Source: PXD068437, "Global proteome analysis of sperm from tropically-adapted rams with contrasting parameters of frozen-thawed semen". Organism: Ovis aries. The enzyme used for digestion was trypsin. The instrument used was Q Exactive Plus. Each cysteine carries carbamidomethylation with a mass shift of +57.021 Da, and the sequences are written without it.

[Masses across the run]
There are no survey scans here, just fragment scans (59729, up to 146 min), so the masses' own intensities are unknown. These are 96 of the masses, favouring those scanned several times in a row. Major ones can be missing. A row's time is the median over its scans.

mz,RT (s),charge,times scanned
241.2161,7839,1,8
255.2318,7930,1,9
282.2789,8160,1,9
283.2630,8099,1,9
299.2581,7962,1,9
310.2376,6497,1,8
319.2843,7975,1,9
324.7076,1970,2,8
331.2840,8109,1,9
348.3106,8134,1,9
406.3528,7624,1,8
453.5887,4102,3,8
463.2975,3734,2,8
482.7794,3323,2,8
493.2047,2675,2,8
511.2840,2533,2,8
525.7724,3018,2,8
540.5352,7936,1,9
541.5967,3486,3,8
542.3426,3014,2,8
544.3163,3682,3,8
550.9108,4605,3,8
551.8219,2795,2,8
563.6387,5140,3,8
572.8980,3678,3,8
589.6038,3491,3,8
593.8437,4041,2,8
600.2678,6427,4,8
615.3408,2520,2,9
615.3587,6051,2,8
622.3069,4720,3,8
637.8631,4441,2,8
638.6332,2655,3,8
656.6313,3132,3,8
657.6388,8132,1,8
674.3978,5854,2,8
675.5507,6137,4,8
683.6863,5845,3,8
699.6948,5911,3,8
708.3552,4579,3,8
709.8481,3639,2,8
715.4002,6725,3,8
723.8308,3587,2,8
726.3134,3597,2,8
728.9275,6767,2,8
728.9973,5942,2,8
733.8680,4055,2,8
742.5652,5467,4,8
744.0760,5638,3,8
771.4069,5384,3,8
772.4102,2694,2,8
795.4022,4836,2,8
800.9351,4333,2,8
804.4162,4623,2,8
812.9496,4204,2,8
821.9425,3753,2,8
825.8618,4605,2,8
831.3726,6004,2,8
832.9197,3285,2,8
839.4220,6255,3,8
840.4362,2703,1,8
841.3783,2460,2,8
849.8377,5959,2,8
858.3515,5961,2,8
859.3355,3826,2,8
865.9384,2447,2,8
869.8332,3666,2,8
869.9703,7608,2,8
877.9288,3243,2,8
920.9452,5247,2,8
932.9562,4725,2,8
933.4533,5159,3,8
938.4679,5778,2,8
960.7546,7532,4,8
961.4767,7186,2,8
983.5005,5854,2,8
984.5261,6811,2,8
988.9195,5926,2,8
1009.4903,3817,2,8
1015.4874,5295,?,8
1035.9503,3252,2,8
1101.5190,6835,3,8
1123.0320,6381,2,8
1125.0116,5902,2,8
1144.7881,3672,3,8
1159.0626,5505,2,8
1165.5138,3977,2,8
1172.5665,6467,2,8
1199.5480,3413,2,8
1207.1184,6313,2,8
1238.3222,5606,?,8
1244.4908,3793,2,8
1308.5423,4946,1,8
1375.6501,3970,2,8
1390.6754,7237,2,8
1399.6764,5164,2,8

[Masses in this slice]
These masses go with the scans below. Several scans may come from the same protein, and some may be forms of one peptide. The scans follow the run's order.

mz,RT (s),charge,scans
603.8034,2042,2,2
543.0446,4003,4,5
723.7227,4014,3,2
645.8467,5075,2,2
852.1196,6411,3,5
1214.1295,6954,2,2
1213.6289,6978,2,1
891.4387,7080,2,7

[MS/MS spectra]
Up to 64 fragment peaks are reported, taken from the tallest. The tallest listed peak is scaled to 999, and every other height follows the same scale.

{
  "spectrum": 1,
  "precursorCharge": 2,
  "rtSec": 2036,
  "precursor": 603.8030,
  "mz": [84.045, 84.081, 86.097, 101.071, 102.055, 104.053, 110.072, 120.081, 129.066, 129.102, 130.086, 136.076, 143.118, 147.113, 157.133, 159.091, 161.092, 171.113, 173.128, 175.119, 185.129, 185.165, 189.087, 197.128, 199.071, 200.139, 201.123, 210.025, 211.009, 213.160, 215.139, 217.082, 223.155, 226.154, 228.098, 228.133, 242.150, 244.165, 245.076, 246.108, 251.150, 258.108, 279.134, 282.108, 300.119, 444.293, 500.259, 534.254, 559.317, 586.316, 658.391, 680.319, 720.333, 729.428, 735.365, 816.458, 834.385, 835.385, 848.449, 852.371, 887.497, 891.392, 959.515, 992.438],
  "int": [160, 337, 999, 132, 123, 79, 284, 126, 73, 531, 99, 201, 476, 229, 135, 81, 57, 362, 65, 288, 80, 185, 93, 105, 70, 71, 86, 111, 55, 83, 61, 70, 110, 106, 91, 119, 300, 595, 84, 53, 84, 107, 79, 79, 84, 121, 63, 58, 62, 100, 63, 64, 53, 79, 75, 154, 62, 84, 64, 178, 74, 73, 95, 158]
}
Peptide matches:
1. GIALGDAYSDPK - 99%
Ion assignments: 84.081 K-17 immonium; 86.097 L/I immonium; 129.102 y1-18; 130.086 y1-17; 136.076 Y immonium; 143.118 a2; 147.113 y1; 171.113 b2; 226.154 y2-18; 242.150 b3; 244.165 y2; 282.108 int SDP-18; 300.119 int SDP; 680.319 y6; 852.371 y8

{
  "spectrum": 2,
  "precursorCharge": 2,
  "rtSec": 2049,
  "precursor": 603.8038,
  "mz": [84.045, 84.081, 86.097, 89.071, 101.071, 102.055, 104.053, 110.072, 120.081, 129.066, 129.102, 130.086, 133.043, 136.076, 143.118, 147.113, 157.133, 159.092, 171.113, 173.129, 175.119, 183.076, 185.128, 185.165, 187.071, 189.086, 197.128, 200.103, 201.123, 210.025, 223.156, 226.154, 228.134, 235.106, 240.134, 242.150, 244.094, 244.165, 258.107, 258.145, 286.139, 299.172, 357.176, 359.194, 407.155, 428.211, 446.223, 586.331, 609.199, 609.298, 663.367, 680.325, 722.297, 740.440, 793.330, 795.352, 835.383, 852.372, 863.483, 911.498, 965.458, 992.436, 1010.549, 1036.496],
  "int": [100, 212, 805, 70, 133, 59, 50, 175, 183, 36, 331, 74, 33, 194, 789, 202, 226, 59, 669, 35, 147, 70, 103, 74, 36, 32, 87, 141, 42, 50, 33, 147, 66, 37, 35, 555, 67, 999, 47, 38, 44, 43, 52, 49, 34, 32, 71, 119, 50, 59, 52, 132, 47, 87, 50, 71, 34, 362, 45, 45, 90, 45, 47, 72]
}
The same precursor as scan 1 and at about the same time. Recurring here: scan 1's b2, b3, y1, y2, y6 and y8.
Peptide matches:
1. GIALGDAYSDPK - 99%
Ion assignments: 84.081 K-17 immonium; 86.097 L/I immonium; 129.102 y1-18; 130.086 y1-17; 136.076 Y immonium; 143.118 a2; 147.113 y1; 157.133 int IA-28; 171.113 b2; 185.128 int IA; 187.071 int DA; 226.154 y2-18; 235.106 int AY; 242.150 b3; 244.094 int GDA; 244.165 y2; 286.139 int LGD; 357.176 int ALGD; 359.194 y3; 407.155 int GDAY; 428.211 y4-18; 446.223 y4; 680.325 y6; 795.352 y7; 852.372 y8; 965.458 y9; 1036.496 y10

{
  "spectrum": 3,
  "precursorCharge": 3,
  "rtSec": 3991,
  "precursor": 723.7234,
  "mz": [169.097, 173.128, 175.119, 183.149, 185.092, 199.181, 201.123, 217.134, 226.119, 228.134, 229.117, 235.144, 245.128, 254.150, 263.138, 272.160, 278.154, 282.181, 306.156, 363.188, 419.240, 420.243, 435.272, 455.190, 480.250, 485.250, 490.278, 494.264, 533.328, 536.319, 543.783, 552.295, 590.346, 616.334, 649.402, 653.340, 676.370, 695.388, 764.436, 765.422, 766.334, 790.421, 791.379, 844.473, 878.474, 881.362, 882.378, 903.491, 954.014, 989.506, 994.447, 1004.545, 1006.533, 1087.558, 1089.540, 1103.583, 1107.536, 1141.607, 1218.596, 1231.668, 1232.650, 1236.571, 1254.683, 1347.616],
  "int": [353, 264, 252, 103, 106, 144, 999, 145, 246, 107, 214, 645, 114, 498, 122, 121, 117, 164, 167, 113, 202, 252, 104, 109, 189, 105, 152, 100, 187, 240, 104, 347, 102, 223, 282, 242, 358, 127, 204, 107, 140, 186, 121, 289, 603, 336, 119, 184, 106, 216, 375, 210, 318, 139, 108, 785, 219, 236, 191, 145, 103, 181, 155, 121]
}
Peptide matches:
1. YVPAIAHYIHTLNPVTTMK - 99%
Ion assignments: 235.144 a2; 245.128 b2-18; 263.138 b2; 278.154 y2; 480.250 y4; 494.264 y9-17^2+; 676.370 y6; 790.421 y7; 903.491 y8; 954.014 y17^2+; 1004.545 y9; 1141.607 y10; 1254.683 y11
Likely interfering peptide: GTLLSLSEQELLDCDKTDK (3+, m/z 722.36): 272.160 b3; 363.188 y3; 881.362 y7; 994.447 y8; 1107.536 y9; 1236.571 y10

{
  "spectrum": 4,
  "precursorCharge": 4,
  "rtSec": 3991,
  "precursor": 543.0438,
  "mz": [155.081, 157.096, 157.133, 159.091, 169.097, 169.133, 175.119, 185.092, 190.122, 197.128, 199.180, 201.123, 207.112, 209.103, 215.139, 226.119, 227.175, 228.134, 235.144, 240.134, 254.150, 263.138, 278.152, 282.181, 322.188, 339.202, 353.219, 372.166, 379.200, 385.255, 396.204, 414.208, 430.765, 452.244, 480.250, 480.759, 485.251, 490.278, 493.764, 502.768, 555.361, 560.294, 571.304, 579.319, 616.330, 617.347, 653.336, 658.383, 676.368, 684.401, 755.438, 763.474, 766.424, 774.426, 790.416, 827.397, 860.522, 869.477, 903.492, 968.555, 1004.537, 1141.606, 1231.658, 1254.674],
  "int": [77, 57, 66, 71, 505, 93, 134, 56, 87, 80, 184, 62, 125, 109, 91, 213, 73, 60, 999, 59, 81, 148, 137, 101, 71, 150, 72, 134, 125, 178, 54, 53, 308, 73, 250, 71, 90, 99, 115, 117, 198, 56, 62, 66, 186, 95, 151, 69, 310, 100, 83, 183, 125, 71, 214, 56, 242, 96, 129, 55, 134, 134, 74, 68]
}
The same neutral mass as scan 3, in a different charge state and at about the same time. Recurring here: scan 3's y2, y4, y6, y7, y8, y9, y10 and y11.
Peptide matches:
1. YVPAIAHYIHTLNPVTTMK - 99%
Ion assignments: 235.144 a2; 263.138 b2; 278.152 y2; 282.181 int PAI; 322.188 int IAH; 353.219 int PAIA; 372.166 int AHY; 379.200 y3; 452.244 y8^2+; 480.250 y4; 485.251 int IAHY; 490.278 int PAIAH; 493.764 y9-18^2+; 502.768 y9^2+; 571.304 y10^2+; 579.319 y5; 653.336 int PAIAHY; 676.368 y6; 790.416 y7; 903.492 y8; 1004.537 y9; 1141.606 y10; 1254.674 y11

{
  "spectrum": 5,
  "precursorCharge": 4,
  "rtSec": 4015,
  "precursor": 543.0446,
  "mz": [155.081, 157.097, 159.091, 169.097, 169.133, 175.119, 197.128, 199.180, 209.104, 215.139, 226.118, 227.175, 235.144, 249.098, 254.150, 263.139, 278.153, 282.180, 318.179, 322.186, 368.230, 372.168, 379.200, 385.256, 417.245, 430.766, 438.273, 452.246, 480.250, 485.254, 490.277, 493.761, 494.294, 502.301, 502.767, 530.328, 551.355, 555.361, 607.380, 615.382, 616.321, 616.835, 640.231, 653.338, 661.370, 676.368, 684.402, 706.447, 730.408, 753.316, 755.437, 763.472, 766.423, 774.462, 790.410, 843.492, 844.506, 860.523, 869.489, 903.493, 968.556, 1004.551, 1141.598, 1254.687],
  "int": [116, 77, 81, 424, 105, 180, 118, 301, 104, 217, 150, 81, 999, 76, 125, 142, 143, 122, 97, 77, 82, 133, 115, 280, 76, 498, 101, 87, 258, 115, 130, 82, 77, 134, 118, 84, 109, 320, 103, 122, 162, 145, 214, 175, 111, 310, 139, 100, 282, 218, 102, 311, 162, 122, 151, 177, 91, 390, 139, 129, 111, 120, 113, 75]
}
Same neutral mass as scan 3, at another charge and at about the same time. The peaks in common include scan 3's y2, y4, y6, y7, y8, y9, y10 and y11.
Peptide matches:
1. YVPAIAHYIHTLNPVTTMK - 99%
Ion assignments: 235.144 a2; 263.139 b2; 278.153 y2; 282.180 int PAI; 322.186 int IAH; 372.168 int AHY; 379.200 y3; 452.246 y8^2+; 480.250 y4; 490.277 int PAIAH; 502.767 y9^2+; 653.338 int PAIAHY; 676.368 y6; 790.410 y7; 903.493 y8; 1004.551 y9; 1141.598 y10; 1254.687 y11
Likely interfering peptide: DHADSNIVIMLVGNK (3+, m/z 542.62): 318.179 y3; 417.245 y4; 530.328 y5; 640.231 b6; 661.370 y6; 753.316 b7

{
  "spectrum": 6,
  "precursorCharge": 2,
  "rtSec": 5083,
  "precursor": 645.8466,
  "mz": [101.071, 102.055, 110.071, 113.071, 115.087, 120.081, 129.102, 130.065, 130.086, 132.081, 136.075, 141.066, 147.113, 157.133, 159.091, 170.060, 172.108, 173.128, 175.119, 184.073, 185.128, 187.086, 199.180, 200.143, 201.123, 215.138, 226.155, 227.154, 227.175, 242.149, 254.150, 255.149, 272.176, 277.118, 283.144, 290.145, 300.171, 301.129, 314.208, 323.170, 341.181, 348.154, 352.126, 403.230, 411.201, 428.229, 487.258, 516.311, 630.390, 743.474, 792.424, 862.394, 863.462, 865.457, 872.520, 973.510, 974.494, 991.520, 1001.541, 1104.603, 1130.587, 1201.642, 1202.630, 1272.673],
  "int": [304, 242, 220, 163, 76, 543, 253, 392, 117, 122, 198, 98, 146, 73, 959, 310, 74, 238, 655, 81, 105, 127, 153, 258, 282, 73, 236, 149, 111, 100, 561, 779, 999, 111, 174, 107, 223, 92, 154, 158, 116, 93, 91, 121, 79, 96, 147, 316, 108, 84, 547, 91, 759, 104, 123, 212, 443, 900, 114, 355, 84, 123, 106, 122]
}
Peptide matches:
1. WLQAFELLDR - 99%
Ion assignments: 101.071 Q immonium; 102.055 E immonium; 120.081 F immonium; 159.091 W immonium; 175.119 y1; 199.180 int LL-28; 227.175 int LL; 242.149 int LQ; 272.176 a2; 277.118 int FE; 290.145 y2; 300.171 b2; 348.154 int AFE; 403.230 y3; 411.201 b3-17; 428.229 b3; 487.258 y8-18^2+; 516.311 y4; 792.424 y6; 863.462 y7; 973.510 y8-18; 974.494 y8-17; 991.520 y8; 1001.541 b8; 1104.603 y9

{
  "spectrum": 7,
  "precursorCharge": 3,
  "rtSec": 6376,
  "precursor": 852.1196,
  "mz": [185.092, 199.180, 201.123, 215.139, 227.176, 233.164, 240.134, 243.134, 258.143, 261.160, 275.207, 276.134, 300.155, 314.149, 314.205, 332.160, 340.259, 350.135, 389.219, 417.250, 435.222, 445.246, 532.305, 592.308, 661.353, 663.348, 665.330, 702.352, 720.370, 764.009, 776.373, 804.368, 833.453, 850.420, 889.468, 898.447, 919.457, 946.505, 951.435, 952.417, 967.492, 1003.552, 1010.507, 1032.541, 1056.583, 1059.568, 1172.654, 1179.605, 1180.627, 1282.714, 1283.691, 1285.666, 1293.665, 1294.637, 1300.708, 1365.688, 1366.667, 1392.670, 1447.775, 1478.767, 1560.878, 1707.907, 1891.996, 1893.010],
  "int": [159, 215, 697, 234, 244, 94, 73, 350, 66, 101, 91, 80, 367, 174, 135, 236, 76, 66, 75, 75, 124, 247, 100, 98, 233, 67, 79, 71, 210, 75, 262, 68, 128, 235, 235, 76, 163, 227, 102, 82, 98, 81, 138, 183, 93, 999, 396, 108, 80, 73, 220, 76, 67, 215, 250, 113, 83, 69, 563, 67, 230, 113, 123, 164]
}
Peptide matches:
1. SIIEGYPSFLFQIGLLDEQEKK - 99%
Ion assignments: 185.092 int PS; 199.180 int II-28; 201.123 b2; 215.139 int IE-28; 227.176 int II; 233.164 int FL-28; 243.134 int IE; 258.143 y4-17^2+; 261.160 int FL; 275.207 y2; 276.134 int FQ; 300.155 int IEG; 314.149 int PSF-18; 314.205 b3; 332.160 int PSF; 350.135 int EGY; 389.219 int LFQ; 445.246 int PSFL; 532.305 y4; 592.308 int PSFLF; 661.353 y5; 720.370 int PSFLFQ; 776.373 y6; 889.468 y7; 946.505 y16^2+; 1059.568 y9; 1172.654 y10; 1282.714 y11-18; 1283.691 y11-17; 1300.708 y11; 1365.688 b12-17; 1447.775 y12; 1478.767 b13-17; 1560.878 y13; 1707.907 y14; 1891.996 y16; 1893.010 y16 isotope

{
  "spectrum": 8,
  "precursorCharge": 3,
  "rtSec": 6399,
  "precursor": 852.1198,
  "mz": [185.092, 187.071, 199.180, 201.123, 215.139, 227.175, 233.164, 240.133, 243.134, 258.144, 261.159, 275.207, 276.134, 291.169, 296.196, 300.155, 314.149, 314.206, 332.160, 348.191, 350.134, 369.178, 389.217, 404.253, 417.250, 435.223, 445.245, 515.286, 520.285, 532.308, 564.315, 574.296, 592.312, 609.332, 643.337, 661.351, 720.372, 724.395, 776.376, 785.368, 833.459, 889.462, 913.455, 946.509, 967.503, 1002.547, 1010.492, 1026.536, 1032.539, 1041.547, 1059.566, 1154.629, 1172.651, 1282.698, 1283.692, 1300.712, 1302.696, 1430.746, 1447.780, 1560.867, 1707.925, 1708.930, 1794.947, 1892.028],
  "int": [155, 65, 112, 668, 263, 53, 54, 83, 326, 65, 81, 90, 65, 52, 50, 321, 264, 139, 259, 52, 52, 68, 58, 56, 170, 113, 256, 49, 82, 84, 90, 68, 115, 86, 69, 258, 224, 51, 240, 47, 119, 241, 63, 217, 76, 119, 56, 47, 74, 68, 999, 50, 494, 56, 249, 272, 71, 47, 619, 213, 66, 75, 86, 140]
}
The same precursor as scan 7 and at about the same time. The peaks in common include scan 7's y9, y10, y11, y12, y13, y14, y16 and y16^2+.
Peptide matches:
1. SIIEGYPSFLFQIGLLDEQEKK - 99%
Ion assignments: 185.092 int PS; 187.071 int EG; 199.180 int II-28; 201.123 b2; 215.139 int IE-28; 227.175 int II; 233.164 int FL-28; 243.134 int IE; 258.144 y4-17^2+; 261.159 int FL; 275.207 y2; 276.134 int FQ; 296.196 b3-18; 300.155 int IEG; 314.149 int PSF-18; 314.206 b3; 332.160 int PSF; 348.191 int SFL; 350.134 int EGY; 389.217 int LFQ; 404.253 y3; 445.245 int PSFL; 515.286 y4-17; 532.308 y4; 592.312 int PSFLF; 643.337 y5-18; 661.351 y5; 720.372 int PSFLFQ; 724.395 y12^2+; 776.376 y6; 889.462 y7; 946.509 y16^2+; 1002.547 y8; 1041.547 y9-18; 1059.566 y9; 1154.629 y10-18; 1172.651 y10; 1282.698 y11-18; 1283.692 y11-17; 1300.712 y11; 1430.746 y12-17; 1447.780 y12; 1560.867 y13; 1707.925 y14; 1708.930 y14 isotope; 1794.947 y15; 1892.028 y16

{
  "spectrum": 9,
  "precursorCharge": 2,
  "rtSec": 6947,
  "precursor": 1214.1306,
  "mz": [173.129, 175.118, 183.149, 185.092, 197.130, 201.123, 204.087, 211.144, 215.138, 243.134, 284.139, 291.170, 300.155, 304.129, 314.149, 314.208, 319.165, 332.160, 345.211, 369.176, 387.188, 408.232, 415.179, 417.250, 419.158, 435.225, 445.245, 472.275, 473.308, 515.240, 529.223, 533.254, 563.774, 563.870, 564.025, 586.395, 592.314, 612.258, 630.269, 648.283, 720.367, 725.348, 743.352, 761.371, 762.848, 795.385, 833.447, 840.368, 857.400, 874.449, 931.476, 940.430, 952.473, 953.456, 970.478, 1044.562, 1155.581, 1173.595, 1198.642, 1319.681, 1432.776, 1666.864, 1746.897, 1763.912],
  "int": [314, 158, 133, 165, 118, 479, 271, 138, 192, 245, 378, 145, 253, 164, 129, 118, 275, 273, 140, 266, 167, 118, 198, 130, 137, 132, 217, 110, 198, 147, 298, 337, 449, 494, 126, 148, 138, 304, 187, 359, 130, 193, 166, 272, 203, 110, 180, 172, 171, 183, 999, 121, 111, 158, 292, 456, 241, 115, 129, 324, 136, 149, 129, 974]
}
Peptide matches:
1. SIIEGYPSFLFQIGLLDEQEK picked at isotope +1 - 99%
Ion assignments: 173.129 a2; 185.092 int PS; 201.123 b2; 215.138 int IE-28; 243.134 int IE; 300.155 int IEG; 314.149 int PSF-18; 314.208 b3; 332.160 int PSF; 387.188 y3-17; 445.245 int PSFL; 515.240 y4-18; 533.254 y4; 592.314 int PSFLF; 630.269 y5-18; 648.283 y5; 720.367 int PSFLFQ; 743.352 y6-18; 761.371 y6; 874.449 y7; 931.476 y8; 1044.562 y9; 1155.581 y10-17; 1319.681 y11; 1432.776 y12; 1666.864 y14; 1746.897 y15-17; 1763.912 y15

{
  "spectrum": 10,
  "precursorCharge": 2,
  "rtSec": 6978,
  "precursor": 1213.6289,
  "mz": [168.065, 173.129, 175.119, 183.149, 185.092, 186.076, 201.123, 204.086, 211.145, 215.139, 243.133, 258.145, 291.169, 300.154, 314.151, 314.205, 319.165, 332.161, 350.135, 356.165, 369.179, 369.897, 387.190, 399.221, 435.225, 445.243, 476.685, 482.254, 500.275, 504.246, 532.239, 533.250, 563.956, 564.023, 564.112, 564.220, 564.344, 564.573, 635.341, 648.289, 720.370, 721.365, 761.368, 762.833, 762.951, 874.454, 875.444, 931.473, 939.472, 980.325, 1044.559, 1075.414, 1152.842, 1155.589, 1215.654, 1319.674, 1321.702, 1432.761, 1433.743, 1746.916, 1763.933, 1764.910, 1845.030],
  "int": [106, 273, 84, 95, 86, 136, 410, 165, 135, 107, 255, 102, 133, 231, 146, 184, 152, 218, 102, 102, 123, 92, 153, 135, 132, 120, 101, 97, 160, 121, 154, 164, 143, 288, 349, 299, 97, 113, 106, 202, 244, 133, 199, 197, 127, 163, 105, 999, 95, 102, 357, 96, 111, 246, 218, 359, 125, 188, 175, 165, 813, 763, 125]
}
Relative to scan 7, the neutral mass is about 128.09 Da lighter. The peaks in common include that scan's b2 and b3. Shifted by that mass: that scan's y5 to 533.250 (y4 here), y6 to 648.289 (y5 here), y7 to 761.368 (y6 here), y9 to 931.473 (y8 here), y10 to 1044.559 (y9 here).
Peptide matches:
1. SIIEGYPSFLFQIGLLDEQEK - 99%
Ion assignments: 173.129 a2; 185.092 int PS; 201.123 b2; 215.139 int IE-28; 243.133 int IE; 258.145 y2-18; 300.154 int IEG; 314.151 int PSF-18; 314.205 b3; 332.161 int PSF; 350.135 int EGY; 387.190 y3-17; 399.221 int GLLD; 445.243 int PSFL; 482.254 b5-18; 500.275 b5; 533.250 y4; 648.289 y5; 720.370 int PSFLFQ; 761.368 y6; 874.454 y7; 931.473 y8; 1044.559 y9; 1155.589 y10-17; 1319.674 y11; 1432.761 y12; 1746.916 y15-17; 1763.933 y15

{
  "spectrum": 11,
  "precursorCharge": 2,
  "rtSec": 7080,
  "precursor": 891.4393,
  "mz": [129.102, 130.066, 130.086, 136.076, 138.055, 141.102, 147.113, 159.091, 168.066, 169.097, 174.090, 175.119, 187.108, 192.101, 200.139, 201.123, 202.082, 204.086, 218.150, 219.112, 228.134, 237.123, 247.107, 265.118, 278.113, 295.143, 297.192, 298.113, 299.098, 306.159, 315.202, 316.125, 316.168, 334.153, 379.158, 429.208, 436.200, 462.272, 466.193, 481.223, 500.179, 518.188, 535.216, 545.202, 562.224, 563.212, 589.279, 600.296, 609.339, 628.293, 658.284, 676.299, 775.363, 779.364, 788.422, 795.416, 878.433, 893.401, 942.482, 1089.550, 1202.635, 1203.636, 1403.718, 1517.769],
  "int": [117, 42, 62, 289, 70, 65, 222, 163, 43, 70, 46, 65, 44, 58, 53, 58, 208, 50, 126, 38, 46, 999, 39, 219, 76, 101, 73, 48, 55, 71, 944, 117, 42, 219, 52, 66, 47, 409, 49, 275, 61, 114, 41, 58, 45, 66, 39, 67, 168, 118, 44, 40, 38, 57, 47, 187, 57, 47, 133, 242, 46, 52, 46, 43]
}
Peptide matches:
1. TYNSNIFFWFFPAK - 99%
Ion assignments: 129.102 y1-18; 130.086 y1-17; 136.076 Y immonium; 141.102 int PA-28; 147.113 y1; 159.091 W immonium; 169.097 int PA; 200.139 y2-18; 201.123 y2-17; 202.082 int NS; 218.150 y2; 228.134 int NI; 237.123 a2; 247.107 b2-18; 265.118 b2; 278.113 int YN; 295.143 int FF; 297.192 y3-18; 298.113 int NSN-18; 306.159 int FW-28; 315.202 y3; 316.125 int NSN; 316.168 int FPA; 334.153 int FW; 379.158 b3; 429.208 int NSNI; 462.272 y4; 466.193 b4; 481.223 int FFW; 562.224 b5-18; 563.212 b5-17; 609.339 y5; 628.293 int FFWF; 676.299 b6-17; 795.416 y6; 942.482 y7; 1089.550 y8; 1202.635 y9; 1203.636 y9 isotope; 1403.718 y11; 1517.769 y12

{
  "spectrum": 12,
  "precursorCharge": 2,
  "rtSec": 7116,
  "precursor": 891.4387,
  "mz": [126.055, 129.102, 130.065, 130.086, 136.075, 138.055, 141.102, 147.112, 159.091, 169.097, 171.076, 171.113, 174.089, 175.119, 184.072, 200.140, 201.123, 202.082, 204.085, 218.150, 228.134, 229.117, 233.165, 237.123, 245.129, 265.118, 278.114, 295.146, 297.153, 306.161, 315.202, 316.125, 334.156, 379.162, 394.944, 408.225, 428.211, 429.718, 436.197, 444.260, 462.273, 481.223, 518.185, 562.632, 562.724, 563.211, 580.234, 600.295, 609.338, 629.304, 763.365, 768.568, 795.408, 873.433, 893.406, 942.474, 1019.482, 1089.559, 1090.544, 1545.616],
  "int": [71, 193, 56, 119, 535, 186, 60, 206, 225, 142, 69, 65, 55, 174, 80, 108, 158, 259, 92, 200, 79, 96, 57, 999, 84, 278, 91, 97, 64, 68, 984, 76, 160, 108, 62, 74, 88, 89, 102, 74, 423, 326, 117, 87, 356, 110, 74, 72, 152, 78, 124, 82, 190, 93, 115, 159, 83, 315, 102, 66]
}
Same precursor as scan 11. The peaks in common include scan 11's y1, y2, y3, y4, y5, y6, y7 and y8.
Peptide matches:
1. TYNSNIFFWFFPAK - 99%
Ion assignments: 129.102 y1-18; 130.086 y1-17; 136.075 Y immonium; 141.102 int PA-28; 147.112 y1; 159.091 W immonium; 169.097 int PA; 184.072 int NS-18; 200.140 y2-18; 201.123 y2-17; 202.082 int NS; 218.150 y2; 228.134 int NI; 237.123 a2; 245.129 int FP; 265.118 b2; 278.114 int YN; 295.146 int FF; 306.161 int FW-28; 315.202 y3; 316.125 int NSN; 334.156 int FW; 379.162 b3; 408.225 int IFF; 444.260 y4-18; 462.273 y4; 481.223 int FFW; 563.211 b5-17; 580.234 b5; 609.338 y5; 795.408 y6; 942.474 y7; 1089.559 y8

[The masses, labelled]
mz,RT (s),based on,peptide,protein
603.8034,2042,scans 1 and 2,GIALGDAYSDPK,Carboxypeptidase (A0A836D6D6)
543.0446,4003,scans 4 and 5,YVPAIAHYIHTLNPVTTMK,Carboxypeptidase (A0A836D6D6)
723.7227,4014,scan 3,YVPAIAHYIHTLNPVTTMK,Carboxypeptidase (A0A836D6D6)
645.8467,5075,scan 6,WLQAFELLDR,Carboxypeptidase (A0A836D6D6)
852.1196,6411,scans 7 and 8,SIIEGYPSFLFQIGLLDEQEKK,Carboxypeptidase (A0A836D6D6)
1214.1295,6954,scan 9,SIIEGYPSFLFQIGLLDEQEK picked at isotope +1,Carboxypeptidase (A0A836D6D6)
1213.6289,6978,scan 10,SIIEGYPSFLFQIGLLDEQEK,Carboxypeptidase (A0A836D6D6)
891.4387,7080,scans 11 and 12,TYNSNIFFWFFPAK,Carboxypeptidase (A0A836D6D6)

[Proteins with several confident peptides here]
- Scans 1, 2, 3, 4, 5, 6, 7, 8, 9, 10, 11 and 12: 6 peptides of Carboxypeptidase (JEQ12_015577, A0A836D6D6). These scans cover residues 195-208, 321-339, 344-377 and 395-404 of its 586 residues.